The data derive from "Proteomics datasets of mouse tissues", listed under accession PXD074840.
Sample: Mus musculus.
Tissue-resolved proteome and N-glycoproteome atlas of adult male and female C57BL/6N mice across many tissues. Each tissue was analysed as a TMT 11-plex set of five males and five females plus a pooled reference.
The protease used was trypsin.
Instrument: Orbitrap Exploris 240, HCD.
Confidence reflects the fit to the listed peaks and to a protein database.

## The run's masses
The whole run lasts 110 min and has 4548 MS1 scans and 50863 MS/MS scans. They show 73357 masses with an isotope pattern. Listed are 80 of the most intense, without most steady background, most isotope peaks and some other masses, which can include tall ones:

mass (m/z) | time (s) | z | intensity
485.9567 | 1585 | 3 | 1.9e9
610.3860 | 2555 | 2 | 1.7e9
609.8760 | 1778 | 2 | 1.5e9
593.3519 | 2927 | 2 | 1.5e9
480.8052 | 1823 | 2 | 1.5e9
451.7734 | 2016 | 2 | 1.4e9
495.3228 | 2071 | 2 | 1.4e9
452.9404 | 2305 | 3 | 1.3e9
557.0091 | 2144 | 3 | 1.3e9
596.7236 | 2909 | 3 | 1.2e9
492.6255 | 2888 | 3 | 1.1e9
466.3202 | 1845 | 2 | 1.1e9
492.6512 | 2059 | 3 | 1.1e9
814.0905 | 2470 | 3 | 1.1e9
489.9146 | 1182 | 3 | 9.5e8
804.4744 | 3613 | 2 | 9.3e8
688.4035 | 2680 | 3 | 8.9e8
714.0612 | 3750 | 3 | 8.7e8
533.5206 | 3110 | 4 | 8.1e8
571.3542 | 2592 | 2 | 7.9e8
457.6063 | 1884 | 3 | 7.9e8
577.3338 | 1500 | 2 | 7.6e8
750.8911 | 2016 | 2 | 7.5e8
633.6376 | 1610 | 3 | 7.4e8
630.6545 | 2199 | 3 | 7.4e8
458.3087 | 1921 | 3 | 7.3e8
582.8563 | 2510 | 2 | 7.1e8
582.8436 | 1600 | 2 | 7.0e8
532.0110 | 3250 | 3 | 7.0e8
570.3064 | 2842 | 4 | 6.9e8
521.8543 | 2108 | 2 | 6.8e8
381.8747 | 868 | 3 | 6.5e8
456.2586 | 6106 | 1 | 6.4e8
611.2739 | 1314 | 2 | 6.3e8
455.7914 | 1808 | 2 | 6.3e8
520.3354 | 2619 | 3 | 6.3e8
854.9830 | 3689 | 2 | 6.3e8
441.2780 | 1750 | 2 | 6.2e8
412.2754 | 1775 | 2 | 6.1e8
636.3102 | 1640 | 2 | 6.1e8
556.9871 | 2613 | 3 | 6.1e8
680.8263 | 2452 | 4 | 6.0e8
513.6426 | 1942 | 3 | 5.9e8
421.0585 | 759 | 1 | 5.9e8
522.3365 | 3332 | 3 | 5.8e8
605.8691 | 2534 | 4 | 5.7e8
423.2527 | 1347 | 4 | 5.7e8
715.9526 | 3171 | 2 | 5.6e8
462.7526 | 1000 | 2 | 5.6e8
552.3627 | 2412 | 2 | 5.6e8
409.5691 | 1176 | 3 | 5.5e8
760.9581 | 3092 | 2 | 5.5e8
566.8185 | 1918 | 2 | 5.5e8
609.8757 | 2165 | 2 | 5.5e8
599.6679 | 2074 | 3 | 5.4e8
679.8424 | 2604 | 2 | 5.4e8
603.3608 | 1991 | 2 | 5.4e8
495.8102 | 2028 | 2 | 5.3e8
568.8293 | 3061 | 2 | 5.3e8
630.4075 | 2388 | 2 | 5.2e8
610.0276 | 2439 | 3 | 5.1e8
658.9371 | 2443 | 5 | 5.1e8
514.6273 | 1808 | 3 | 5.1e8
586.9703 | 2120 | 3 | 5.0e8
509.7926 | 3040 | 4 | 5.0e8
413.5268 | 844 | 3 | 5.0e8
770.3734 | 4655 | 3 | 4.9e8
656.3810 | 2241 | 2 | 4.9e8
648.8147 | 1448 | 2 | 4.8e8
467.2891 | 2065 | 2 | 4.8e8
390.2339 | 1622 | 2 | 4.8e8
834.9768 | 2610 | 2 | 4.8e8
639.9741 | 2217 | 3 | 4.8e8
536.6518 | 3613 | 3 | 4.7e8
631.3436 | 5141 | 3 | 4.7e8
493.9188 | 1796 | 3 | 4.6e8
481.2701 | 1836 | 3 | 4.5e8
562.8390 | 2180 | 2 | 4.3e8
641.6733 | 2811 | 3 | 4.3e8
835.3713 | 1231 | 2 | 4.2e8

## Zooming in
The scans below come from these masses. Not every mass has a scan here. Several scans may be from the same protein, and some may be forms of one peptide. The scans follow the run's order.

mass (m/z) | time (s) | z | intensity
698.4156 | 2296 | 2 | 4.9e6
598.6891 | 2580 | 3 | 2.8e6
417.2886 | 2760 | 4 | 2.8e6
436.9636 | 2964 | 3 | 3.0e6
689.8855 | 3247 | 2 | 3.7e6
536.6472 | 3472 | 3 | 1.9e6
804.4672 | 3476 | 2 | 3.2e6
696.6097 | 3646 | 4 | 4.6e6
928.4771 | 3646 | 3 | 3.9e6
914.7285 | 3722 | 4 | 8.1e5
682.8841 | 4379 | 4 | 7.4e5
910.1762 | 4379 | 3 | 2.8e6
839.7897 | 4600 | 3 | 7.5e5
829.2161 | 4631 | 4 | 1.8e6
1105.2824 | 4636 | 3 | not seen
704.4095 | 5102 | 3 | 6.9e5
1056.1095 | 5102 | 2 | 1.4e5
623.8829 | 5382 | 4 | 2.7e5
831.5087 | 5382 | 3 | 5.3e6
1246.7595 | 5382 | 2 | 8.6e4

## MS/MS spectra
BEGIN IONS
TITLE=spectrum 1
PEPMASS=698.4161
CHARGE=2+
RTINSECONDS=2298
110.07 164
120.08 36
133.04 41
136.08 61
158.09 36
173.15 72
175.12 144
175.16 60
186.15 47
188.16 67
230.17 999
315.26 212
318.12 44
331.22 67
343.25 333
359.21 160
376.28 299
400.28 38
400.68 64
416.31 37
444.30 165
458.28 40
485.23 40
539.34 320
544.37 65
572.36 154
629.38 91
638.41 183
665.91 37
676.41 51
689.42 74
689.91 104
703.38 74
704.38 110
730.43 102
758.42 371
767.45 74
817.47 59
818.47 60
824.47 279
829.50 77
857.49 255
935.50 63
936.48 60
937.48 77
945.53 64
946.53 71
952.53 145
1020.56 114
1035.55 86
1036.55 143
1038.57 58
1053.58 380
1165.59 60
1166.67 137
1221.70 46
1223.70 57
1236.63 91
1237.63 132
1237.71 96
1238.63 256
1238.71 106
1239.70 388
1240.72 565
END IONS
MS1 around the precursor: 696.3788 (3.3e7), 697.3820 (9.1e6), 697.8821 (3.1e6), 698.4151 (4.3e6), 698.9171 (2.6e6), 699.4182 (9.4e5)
Matches:
1) [TMT6plex]-LTQGEVYK[TMT6plex] (confidence 99%)
Marked peaks:
immonium Y 136.08
cleaved tag 230.17
a1 315.26
b1 343.25
y1 376.28
a2 416.31
b2 444.30
y2 539.34
a3 544.37
b3 572.36
b4 629.38
y3 638.41
precursor-H2O++ 689.42
precursor-NH3++ 689.91
a5 730.43
b5 758.42
y4 767.45
y5 824.47
a6 829.50
b6 857.49
y6-NH3 935.50
y6 952.53
b7 1020.56
y7-NH3 1036.55
y7 1053.58

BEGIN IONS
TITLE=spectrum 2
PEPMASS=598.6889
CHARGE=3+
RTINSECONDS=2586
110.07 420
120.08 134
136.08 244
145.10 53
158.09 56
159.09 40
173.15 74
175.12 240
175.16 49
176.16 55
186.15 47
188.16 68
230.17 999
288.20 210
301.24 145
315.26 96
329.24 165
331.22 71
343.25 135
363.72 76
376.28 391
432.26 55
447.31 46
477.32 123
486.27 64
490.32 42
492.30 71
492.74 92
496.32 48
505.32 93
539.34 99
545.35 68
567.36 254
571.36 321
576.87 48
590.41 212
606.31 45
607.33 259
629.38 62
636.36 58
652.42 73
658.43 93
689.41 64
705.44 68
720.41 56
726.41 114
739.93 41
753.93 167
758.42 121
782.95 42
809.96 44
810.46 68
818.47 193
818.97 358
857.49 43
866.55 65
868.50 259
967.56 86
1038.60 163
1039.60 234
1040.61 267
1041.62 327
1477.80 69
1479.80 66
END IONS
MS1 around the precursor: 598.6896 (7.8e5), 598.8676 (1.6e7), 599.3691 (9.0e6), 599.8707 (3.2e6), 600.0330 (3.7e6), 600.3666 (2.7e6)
Compared with scan 1, this peptide measures about 398.23 Da heavier. The peaks in common include that scan's b1, b4, b5 and b6.
Matches:
1) [TMT6plex]-LTQGEVYK[TMT6plex]ELR (confidence 99%)
Marked peaks:
immonium Y 136.08
y1-NH3 158.09
y1 175.12
cleaved tag 230.17
y2 288.20
a1 315.26
b1 343.25
b4 629.38
b8++ 689.41
y10++ 726.41
b9++ 753.93
b5 758.42
b6 857.49

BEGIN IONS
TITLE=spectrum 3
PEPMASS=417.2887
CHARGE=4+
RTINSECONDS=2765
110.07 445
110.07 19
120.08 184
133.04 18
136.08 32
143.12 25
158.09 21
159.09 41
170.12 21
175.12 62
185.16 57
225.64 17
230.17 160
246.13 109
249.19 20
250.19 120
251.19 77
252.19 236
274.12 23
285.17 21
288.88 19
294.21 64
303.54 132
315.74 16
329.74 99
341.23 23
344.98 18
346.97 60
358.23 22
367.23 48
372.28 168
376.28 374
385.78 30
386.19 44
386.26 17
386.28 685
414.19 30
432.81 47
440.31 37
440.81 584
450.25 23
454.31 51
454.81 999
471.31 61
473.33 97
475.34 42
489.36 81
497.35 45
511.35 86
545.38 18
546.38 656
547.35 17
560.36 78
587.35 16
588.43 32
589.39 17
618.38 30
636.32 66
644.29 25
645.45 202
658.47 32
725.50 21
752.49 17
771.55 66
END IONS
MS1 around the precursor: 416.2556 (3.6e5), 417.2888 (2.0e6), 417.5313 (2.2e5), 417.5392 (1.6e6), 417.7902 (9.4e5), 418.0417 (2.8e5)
Matches:
1) [TMT6plex]-K[TMT6plex]ALHLVGLK[TMT6plex] (confidence 99%)
Marked peaks:
immonium H 110.07
cleaved tag 230.17
b4+++ 303.54
b2++ 329.74
b5+++ 341.23
y1 376.28
b3++ 386.28
b4++ 454.81
y2 489.36
b5++ 511.35
y3 546.38
b7++ 589.39
y4 645.45
b2 658.47
b3 771.55

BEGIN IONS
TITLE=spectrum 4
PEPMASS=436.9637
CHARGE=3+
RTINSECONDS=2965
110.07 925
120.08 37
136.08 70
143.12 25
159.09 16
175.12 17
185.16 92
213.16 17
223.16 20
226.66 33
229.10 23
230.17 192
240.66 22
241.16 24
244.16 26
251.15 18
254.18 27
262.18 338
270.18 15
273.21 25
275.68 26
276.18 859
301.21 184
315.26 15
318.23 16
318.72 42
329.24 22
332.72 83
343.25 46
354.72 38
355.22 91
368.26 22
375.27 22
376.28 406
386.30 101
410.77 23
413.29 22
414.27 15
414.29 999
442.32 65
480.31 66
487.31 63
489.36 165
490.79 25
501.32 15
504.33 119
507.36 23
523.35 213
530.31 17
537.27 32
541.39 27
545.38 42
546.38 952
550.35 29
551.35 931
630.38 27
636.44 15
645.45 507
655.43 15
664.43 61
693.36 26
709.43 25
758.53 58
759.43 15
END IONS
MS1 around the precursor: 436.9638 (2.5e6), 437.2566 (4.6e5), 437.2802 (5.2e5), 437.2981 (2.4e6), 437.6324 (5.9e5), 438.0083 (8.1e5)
Compared with scan 3, the neutral mass is about 357.26 Da lighter. The peaks in common include that scan's y1, y2, y3 and y4. Moved by the same mass, divided by the ion's charge: that scan's b2 to 301.21 (b1 here), b3 to 414.29 (b2 here), b4++ to 276.18 (b3++ here), b5++ to 332.72 (b4++ here), b7++ to 410.77 (b6++ here).
Matches:
1) [TMT6plex]-ALHLVGLK[TMT6plex] (confidence 99%)
Marked peaks:
immonium H 110.07
int LV-CO 185.16
int LV 213.16
int LH-CO 223.16
cleaved tag 230.17
int LH 251.15
int LVG 270.18
a1 273.21
b3++ 276.18
b1 301.21
b4++ 332.72
y1 376.28
a2 386.30
b6++ 410.77
b2 414.29
y2 489.36
a3 523.35
y3 546.38
b3 551.35
a4 636.44
y4 645.45
b4 664.43
y5 758.53

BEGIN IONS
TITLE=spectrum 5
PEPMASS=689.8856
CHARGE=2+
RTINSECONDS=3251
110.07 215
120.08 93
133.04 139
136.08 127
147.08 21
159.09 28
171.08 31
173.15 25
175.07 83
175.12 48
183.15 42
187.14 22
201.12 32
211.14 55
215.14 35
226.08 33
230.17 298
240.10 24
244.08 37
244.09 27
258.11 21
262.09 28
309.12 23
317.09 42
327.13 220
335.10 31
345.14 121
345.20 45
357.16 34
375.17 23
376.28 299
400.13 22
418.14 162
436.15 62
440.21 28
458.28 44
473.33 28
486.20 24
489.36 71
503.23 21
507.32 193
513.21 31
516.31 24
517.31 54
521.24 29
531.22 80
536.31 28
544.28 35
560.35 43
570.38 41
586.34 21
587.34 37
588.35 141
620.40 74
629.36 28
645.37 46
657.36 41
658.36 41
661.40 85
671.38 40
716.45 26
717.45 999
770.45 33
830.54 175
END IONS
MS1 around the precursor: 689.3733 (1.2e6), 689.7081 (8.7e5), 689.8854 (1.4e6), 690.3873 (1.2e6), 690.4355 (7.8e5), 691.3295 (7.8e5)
Matches:
1) SSC[Carbamidomethyl]TIIPLMK[TMT6plex] (confidence 99%)
Marked peaks:
immonium C(cam) 133.04
a2 147.08
b2 175.07
int IP-CO 183.15
int TI-CO 187.14
int IP 211.14
int TI 215.14
cleaved tag 230.17
int C[Carbamidomethyl]T-H2O 244.08
int C[Carbamidomethyl]T 262.09
b3-H2O 317.09
b3 335.10
int C[Carbamidomethyl]TI-H2O 357.16
int C[Carbamidomethyl]TI 375.17
y1 376.28
b4-H2O 418.14
b4 436.15
y2 507.32
b5-H2O 531.22
y3 620.40
y4 717.45
y5 830.54

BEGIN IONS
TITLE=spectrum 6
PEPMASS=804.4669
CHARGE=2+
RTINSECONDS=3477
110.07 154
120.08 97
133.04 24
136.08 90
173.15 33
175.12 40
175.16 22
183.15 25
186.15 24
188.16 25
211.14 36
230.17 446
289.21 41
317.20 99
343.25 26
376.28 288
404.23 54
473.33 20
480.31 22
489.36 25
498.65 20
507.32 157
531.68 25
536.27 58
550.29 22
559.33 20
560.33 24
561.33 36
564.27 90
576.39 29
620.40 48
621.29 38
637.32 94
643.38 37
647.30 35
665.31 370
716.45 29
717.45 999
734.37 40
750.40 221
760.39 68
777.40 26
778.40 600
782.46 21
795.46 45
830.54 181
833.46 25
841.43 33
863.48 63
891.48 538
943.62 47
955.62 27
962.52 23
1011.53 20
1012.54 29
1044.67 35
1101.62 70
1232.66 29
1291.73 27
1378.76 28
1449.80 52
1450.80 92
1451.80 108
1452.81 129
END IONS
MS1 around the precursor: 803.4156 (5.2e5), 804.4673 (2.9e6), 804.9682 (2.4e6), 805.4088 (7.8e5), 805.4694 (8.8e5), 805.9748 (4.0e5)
Against scan 5, the neutral mass is about 229.16 Da heavier. Shared peaks include scan 5's y1, y2, y3, y4 and y5. Shifted by that mass: that scan's b2 to 404.23, b3 to 564.27, b4 to 665.31.
Matches:
1) [TMT6plex]-SSC[Carbamidomethyl]TIIPLMK[TMT6plex] (confidence 99%)
Marked peaks:
immonium C(cam) 133.04
int IP-CO 183.15
int IP 211.14
cleaved tag 230.17
a1 289.21
b1 317.20
y1 376.28
b2 404.23
y2 507.32
a3 536.27
b3 564.27
y3 620.40
a4 637.32
b4-H2O 647.30
b4 665.31
y4 717.45
a5 750.40
b5-H2O 760.39
b5 778.40
precursor-H2O++ 795.46
y5 830.54
a6 863.48
b6 891.48
y6 943.62
y7 1044.67
b8 1101.62
b9 1232.66
y9 1291.73

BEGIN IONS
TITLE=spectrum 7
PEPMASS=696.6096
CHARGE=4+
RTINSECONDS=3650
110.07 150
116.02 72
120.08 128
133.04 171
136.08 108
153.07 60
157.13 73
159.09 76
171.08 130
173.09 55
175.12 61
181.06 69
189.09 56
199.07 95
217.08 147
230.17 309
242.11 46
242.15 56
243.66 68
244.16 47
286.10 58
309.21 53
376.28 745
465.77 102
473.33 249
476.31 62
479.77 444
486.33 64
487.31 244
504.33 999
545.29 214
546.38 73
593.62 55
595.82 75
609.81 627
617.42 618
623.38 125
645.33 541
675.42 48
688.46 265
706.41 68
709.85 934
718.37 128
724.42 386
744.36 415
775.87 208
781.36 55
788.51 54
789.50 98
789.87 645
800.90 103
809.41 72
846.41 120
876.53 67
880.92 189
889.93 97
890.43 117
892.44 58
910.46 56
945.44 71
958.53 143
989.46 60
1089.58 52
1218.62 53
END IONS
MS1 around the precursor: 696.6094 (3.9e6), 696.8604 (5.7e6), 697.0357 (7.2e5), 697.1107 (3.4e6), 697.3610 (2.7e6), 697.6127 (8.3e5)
Matches:
1) [TMT6plex]-FVFTPHMEAEC[Carbamidomethyl]LSESTALQK[TMT6plex] (confidence 99%)
Marked peaks:
immonium H 110.07
immonium F 120.08
immonium C(cam) 133.04
int ST-H2O 171.08
int TA 173.09
int ST 189.09
int SE-H2O 199.07
int SE 217.08
cleaved tag 230.17
int LQ 242.15
y2-NH3++ 244.16
y3++ 309.21
y1 376.28
b2 476.31
b6++ 479.77
y2-H2O 486.33
y2-NH3 487.31
y2 504.33
b7++ 545.29
b8++ 609.81
y3 617.42
b3 623.38
b9++ 645.33
y4 688.46
b4-H2O 706.41
b10++ 709.85
b4 724.42
y5 789.50
b11++ 789.87
b12++ 846.41
y6 876.53
b13-H2O++ 880.92
b13++ 889.93
b13++ isotope 890.43
b14-H2O++ 945.44
b6 958.53
b7 1089.58
b8 1218.62

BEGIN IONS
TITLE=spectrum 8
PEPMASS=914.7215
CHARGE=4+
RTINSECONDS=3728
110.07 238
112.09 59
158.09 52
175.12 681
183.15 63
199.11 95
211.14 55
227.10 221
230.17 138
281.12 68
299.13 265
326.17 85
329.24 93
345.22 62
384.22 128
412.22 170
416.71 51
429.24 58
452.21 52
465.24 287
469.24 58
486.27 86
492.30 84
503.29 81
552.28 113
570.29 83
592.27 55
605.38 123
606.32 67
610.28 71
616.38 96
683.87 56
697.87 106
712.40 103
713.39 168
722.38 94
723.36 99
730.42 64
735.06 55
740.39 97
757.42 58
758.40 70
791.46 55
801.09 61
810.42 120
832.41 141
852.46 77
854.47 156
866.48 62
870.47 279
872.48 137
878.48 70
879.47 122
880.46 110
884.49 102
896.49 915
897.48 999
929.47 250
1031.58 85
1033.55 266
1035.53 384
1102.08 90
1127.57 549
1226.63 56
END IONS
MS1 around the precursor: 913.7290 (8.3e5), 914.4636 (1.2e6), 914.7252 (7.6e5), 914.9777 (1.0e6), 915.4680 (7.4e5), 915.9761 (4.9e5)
Matches:
1) [TMT6plex]-VYLWEDPNSK[TMT6plex]LFDHPEVPTPPESASVSR at M+1 (confidence 25%)
2) [TMT6plex]-VYLWEDPN[Deamidated]SK[TMT6plex]LFDHPEVPTPPESASVSR (confidence 15%)
Marked peaks (top candidate):
immonium H 110.07
immonium R-NH3 112.09
y1-NH3 158.09
y1 175.12
cleaved tag 230.17
int PNS-H2O 281.12
int PNS 299.13
int PEV 326.17
b1 329.24
y8++ 416.71
y9++ 465.24
b2 492.30
int YLWE 592.27
b3 605.38
y6 606.32
b14+++ 735.06
b4 791.46
b16+++ 810.42
y8 832.41
y9 929.47
b13++ 1033.55
b6 1035.53
b14++ 1102.08
y11 1127.57
y12 1226.63

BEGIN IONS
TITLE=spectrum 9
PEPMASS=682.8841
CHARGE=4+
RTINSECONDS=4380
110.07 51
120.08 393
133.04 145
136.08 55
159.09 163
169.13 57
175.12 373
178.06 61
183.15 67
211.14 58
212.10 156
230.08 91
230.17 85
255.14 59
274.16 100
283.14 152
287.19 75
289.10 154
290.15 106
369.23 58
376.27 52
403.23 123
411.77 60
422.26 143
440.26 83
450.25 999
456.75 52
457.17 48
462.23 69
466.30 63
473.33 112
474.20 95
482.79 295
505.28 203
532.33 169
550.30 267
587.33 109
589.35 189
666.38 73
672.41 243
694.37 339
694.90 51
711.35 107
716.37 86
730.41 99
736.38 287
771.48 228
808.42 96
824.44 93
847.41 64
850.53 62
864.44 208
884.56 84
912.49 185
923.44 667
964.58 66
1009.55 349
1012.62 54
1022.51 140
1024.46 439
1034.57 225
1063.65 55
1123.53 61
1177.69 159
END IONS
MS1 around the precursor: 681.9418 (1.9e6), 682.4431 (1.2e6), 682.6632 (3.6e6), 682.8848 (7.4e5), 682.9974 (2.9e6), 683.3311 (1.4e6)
Matches:
1) [TMT6plex]-VHLTGINVNPNALFPPVEFPAPR (confidence 99%)
Marked peaks:
immonium H 110.07
immonium F 120.08
y1 175.12
cleaved tag 230.17
y2-NH3 255.14
int PNA 283.14
b5++ 369.23
y4 440.26
y8++ 456.75
b2 466.30
b7++ 482.79
y9++ 505.28
b8++ 532.33
y5 587.33
b9++ 589.35
b11++ 694.90
y6 716.37
b12++ 730.41
y15-H2O++ 824.44
b6 850.53
y8 912.49
b7 964.58
y9 1009.55
b8 1063.65
b9 1177.69
Likely interfering peptide: [TMT6plex]-GYPFNDVC[Carbamidomethyl]QWFIDR/3 at m/z 682.66, with y2 290.15, y3 403.23, b2 450.25, y4 550.30, b4 694.37, y5 736.38, b5 808.42, y6 864.44, b6 923.44, b7 1022.51, y7 1024.46, y8 1123.53

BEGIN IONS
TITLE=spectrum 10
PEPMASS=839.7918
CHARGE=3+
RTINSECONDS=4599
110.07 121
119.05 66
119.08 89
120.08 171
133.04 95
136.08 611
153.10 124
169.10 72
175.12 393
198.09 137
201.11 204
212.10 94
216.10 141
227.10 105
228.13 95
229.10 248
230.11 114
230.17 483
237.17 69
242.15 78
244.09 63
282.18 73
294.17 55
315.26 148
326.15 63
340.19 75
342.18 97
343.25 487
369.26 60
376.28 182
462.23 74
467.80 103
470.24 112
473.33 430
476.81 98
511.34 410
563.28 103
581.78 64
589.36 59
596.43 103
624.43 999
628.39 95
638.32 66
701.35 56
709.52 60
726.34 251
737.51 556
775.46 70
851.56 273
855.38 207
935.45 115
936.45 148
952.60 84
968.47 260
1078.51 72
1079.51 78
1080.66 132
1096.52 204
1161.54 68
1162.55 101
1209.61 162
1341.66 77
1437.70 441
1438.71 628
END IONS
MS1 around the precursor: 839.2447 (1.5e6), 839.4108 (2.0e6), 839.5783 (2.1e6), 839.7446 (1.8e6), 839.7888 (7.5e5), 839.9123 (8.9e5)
Matches:
1) [TMT6plex]-IPALLNTQPMLQLEYTATDR (confidence 99%)
Marked peaks:
immonium Y 136.08
int PA 169.10
y1 175.12
int NT-H2O 198.09
int PM-CO 201.11
int TQ-H2O 212.10
int NT 216.10
int LN 228.13
int PM 229.10
int TQ 230.11
cleaved tag 230.17
int LQ 242.15
int PAL 282.18
a1 315.26
int PML 342.18
b1 343.25
y4 462.23
int QPML 470.24
b3 511.34
y5 563.28
a4 596.43
b4 624.43
a5 709.52
y6 726.34
b5 737.51
b6 851.56
y7 855.38
b7 952.60
y8 968.47
y9-H2O 1078.51
y9-NH3 1079.51
b8 1080.66
y9 1096.52
y10 1209.61
y12 1437.70
y12 isotope 1438.71

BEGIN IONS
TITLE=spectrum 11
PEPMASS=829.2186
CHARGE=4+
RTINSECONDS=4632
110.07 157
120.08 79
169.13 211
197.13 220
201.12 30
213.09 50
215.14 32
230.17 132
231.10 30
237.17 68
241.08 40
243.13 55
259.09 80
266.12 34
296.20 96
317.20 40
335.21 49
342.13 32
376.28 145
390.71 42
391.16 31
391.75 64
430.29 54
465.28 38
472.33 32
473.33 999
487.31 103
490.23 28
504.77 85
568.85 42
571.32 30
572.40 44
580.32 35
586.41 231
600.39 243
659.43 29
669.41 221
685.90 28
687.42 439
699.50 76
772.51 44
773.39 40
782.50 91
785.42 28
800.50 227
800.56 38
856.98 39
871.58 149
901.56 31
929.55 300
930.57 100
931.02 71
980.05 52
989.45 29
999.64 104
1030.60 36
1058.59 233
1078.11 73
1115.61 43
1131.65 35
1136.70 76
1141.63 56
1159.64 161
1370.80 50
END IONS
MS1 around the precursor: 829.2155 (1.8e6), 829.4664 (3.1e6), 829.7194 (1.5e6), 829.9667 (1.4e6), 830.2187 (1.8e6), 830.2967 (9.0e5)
Matches:
1) [TMT6plex]-SLGLSLEETPVVFENVSFHQATILPK[TMT6plex] (confidence 99%)
Marked peaks:
immonium H 110.07
immonium F 120.08
int PV-CO 169.13
int PV 197.13
int LS 201.12
int ET-H2O 213.09
int TI 215.14
cleaved tag 230.17
int ET 231.10
y2++ 237.17
int EE-H2O 241.08
int LE 243.13
int EE 259.09
int HQ 266.12
int PVV 296.20
b1 317.20
y1 376.28
int FEN 391.16
b2 430.29
y2 473.33
b3 487.31
int VFEN 490.23
y8++ 568.85
a4 572.40
y3 586.41
b4 600.39
a5 659.43
b5-H2O 669.41
y10++ 685.90
b5 687.42
y4 699.50
b6-H2O 782.50
y13++ 856.98
y6 871.58
a7 901.56
b7 929.55
y15++ 980.05
y7 999.64
a8 1030.60
b8 1058.59
y17++ 1078.11
a9 1131.65
y8 1136.70
b9-H2O 1141.63
b9 1159.64
y10 1370.80

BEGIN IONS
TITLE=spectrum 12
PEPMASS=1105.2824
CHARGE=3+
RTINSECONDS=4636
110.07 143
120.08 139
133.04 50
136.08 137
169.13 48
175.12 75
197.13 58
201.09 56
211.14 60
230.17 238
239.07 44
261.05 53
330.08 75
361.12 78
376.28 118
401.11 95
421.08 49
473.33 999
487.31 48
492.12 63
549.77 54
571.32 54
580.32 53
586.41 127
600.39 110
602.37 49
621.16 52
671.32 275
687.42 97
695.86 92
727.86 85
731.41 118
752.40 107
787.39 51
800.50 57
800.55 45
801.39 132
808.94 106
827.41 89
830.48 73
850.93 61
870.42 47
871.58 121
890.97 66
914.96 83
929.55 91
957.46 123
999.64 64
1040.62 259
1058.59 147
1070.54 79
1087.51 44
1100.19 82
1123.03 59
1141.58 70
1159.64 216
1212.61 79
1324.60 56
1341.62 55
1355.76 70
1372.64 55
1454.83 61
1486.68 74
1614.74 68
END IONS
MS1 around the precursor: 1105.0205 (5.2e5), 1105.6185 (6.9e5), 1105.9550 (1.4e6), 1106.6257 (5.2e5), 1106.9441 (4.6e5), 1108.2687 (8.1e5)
The same neutral mass as scan 11, in a different charge state and at about the same time. The peaks in common include scan 11's b7, b8, b9, y1, y2, y3, y6 and y7.
Matches:
1) [TMT6plex]-SLGLSLEETPVVFENVSFHQATILPK[TMT6plex] (confidence 99%)
Marked peaks:
immonium H 110.07
immonium F 120.08
int PV-CO 169.13
int PV 197.13
int LP 211.14
cleaved tag 230.17
y1 376.28
y2 473.33
b3 487.31
y3 586.41
b4 600.39
b5 687.42
b6 800.50
y5 800.55
y6 871.58
b7 929.55
y7 999.64
b8 1058.59
b9 1159.64
b11 1355.76
b12 1454.83

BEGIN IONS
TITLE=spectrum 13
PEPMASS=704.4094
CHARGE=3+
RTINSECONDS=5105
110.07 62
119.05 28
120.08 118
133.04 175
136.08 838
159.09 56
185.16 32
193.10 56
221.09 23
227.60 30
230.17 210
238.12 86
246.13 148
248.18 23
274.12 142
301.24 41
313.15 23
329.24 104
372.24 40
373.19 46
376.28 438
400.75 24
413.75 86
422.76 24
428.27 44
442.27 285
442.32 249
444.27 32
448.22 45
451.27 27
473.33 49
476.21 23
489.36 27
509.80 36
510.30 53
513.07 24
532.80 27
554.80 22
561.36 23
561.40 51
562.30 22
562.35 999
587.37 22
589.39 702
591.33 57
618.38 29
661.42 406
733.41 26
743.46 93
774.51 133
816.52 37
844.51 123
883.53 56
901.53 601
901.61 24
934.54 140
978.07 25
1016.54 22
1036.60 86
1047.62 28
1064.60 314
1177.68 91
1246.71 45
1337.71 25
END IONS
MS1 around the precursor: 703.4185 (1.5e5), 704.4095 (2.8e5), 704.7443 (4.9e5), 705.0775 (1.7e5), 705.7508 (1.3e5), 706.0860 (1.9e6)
Matches:
1) [TMT6plex]-VIFPGTGYLC[Carbamidomethyl]LVWK[TMT6plex] (confidence 99%)
Marked peaks:
immonium F 120.08
immonium C(cam) 133.04
immonium Y 136.08
immonium W 159.09
int GY-CO 193.10
int GY 221.09
cleaved tag 230.17
int LC[Carbamidomethyl]-CO 246.13
int LC[Carbamidomethyl] 274.12
a1 301.24
int PGTG 313.15
b1 329.24
int C[Carbamidomethyl]LV 373.19
y1 376.28
b2 442.32
int PGTGY 476.21
a3 561.40
y2 562.35
b3 589.39
y3 661.42
b5 743.46
y4 774.51
a6 816.52
b6 844.51
b7-H2O 883.53
b7 901.53
y5 934.54
a8 1036.60
y6 1047.62
b8 1064.60
b9 1177.68
b10 1337.71

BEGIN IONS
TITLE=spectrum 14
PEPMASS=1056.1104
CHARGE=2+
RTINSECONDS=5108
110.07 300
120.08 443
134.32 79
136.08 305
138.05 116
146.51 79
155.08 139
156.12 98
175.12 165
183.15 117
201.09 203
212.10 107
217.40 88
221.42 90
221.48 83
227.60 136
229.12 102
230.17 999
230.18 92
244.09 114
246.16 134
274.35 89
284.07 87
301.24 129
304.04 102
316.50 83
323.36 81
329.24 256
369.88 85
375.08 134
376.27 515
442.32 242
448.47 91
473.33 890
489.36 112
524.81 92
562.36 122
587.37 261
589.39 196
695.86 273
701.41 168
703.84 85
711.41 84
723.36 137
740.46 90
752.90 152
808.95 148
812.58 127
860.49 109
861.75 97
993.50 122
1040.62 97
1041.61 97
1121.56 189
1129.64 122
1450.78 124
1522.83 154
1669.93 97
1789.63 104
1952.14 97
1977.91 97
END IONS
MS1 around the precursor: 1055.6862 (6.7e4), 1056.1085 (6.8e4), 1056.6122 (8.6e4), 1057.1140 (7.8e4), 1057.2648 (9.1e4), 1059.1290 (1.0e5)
The same neutral mass as scan 13, in a different charge state and at about the same time. Shared peaks include scan 13's b1, b2, b3, y1 and y2.
Matches:
1) [TMT6plex]-VIFPGTGYLC[Carbamidomethyl]LVWK[TMT6plex] (confidence 90%)
Marked peaks:
immonium F 120.08
immonium Y 136.08
cleaved tag 230.17
a1 301.24
b1 329.24
y1 376.27
b2 442.32
y2 562.36
b3 589.39
y11-H2O++ 752.90
b11 1450.78
y11 1522.83

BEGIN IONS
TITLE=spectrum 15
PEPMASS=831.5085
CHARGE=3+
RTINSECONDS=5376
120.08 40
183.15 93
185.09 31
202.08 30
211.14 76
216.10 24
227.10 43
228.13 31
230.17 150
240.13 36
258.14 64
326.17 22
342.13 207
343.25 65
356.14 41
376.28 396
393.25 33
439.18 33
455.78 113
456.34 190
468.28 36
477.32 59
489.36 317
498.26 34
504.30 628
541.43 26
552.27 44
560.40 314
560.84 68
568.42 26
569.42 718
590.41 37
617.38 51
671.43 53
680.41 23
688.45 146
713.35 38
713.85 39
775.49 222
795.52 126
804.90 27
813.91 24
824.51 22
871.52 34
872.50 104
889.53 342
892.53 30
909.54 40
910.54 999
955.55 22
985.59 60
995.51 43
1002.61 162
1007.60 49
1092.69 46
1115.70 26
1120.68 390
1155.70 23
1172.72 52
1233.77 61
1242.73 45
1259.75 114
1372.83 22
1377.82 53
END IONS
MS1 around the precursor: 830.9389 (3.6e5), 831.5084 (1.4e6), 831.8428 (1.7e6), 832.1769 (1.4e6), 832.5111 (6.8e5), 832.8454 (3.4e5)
Matches:
1) [TMT6plex]-LLLPEDPLISGLLNSQALK[TMT6plex] (confidence 99%)
Marked peaks:
int LP-CO 183.15
int NS 202.08
int LP 211.14
int SQ 216.10
int PE 227.10
int LN 228.13
cleaved tag 230.17
int ISG-H2O 240.13
int ISG 258.14
int DPL 326.17
int PED 342.13
b1 343.25
y1 376.28
int PEDP 439.18
b2 456.34
y2 489.36
a3 541.43
int PEDPL 552.27
y3 560.40
b3 569.42
y4-NH3 671.43
y4 688.45
y5 775.49
b5 795.52
y6-H2O 871.52
y6-NH3 872.50
y6 889.53
b6-H2O 892.53
b6 910.54
y7-NH3 985.59
y7 1002.61
b7 1007.60
a8 1092.69
y8 1115.70
b8 1120.68
y9-NH3 1155.70
y9 1172.72
b9 1233.77
y10-NH3 1242.73
y10 1259.75
y11 1372.83
b11 1377.82
Likely interfering peptide: [TMT6plex]-THPSQSQPFADLSPEELTAVMSFLTK[TMT6plex]/4 at m/z 830.69, with b2 468.28, y2 477.32, y3 590.41, y5 824.51, y6 955.55, b7 995.51

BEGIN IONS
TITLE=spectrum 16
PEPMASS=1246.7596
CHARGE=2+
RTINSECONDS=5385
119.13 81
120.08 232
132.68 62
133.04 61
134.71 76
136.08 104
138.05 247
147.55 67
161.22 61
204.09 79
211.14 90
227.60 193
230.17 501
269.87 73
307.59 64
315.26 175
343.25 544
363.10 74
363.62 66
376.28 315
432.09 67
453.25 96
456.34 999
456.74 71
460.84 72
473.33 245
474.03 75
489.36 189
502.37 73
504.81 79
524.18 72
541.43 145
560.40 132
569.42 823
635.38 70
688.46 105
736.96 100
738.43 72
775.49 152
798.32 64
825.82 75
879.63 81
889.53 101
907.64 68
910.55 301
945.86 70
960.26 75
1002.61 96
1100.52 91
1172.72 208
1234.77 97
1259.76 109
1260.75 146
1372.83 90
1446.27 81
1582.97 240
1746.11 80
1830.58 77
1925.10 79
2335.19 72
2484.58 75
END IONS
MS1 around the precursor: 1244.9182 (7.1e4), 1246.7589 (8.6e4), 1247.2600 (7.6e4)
Same neutral mass as scan 15, in a different charge state and at about the same time. Shared peaks include that scan's y3, y4, y5, y6, y7, y9, y10 and y11.
Matches:
1) [TMT6plex]-LLLPEDPLISGLLNSQALK[TMT6plex] (confidence 99%)
Marked peaks:
int LP 211.14
cleaved tag 230.17
a1 315.26
b1 343.25
y1 376.28
b2 456.34
y2 489.36
a3 541.43
y3 560.40
b3 569.42
y4 688.46
y5 775.49
y6 889.53
b6 910.55
y7 1002.61
y9 1172.72
y10 1259.76
y10 isotope 1260.75
y11 1372.83
y13 1582.97

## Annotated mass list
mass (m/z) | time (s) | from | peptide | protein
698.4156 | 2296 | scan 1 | [TMT6plex]-LTQGEVYK[TMT6plex] | Fasn
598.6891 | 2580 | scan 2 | [TMT6plex]-LTQGEVYK[TMT6plex]ELR | Fasn
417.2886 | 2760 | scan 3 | [TMT6plex]-K[TMT6plex]ALHLVGLK[TMT6plex] | Fasn
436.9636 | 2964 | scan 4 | [TMT6plex]-ALHLVGLK[TMT6plex] | Fasn
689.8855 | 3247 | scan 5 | SSC[Carbamidomethyl]TIIPLMK[TMT6plex] | Fasn
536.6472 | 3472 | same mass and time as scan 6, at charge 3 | [TMT6plex]-SSC[Carbamidomethyl]TIIPLMK[TMT6plex] | Fasn
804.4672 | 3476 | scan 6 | [TMT6plex]-SSC[Carbamidomethyl]TIIPLMK[TMT6plex] | Fasn
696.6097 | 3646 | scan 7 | [TMT6plex]-FVFTPHMEAEC[Carbamidomethyl]LSESTALQK[TMT6plex] | Fasn
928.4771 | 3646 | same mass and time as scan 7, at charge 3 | [TMT6plex]-FVFTPHMEAEC[Carbamidomethyl]LSESTALQK[TMT6plex] | Fasn
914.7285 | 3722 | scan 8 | [TMT6plex]-VYLWEDPNSK[TMT6plex]LFDHPEVPTPPESASVSR at M+1 (only a guess) | Fasn, if the peptide is right
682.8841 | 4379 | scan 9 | [TMT6plex]-VHLTGINVNPNALFPPVEFPAPR | Fasn
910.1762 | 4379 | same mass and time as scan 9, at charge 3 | [TMT6plex]-VHLTGINVNPNALFPPVEFPAPR | Fasn
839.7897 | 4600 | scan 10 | [TMT6plex]-IPALLNTQPMLQLEYTATDR | Fasn
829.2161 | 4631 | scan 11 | [TMT6plex]-SLGLSLEETPVVFENVSFHQATILPK[TMT6plex] | Fasn
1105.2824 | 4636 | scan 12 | [TMT6plex]-SLGLSLEETPVVFENVSFHQATILPK[TMT6plex] | Fasn
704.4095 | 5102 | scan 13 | [TMT6plex]-VIFPGTGYLC[Carbamidomethyl]LVWK[TMT6plex] | Fasn
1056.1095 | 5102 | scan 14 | [TMT6plex]-VIFPGTGYLC[Carbamidomethyl]LVWK[TMT6plex] | Fasn
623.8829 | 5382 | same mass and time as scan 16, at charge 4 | [TMT6plex]-LLLPEDPLISGLLNSQALK[TMT6plex] | Fasn
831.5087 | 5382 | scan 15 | [TMT6plex]-LLLPEDPLISGLLNSQALK[TMT6plex] | Fasn
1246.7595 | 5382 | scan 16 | [TMT6plex]-LLLPEDPLISGLLNSQALK[TMT6plex] | Fasn

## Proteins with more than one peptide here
- Scans 1, 2, 3, 4, 5, 6, 7, 9, 10, 11, 12, 13, 14, 15 and 16: 11 peptides of Fatty acid synthase (Fasn, P19096). These scans cover residues 777-786, 803-825, 884-897, 902-927, 986-996, 1118-1137, 1202-1220, 1251-1270 and 1378-1386 of its 2504 residues. Scan 8 may belong here too.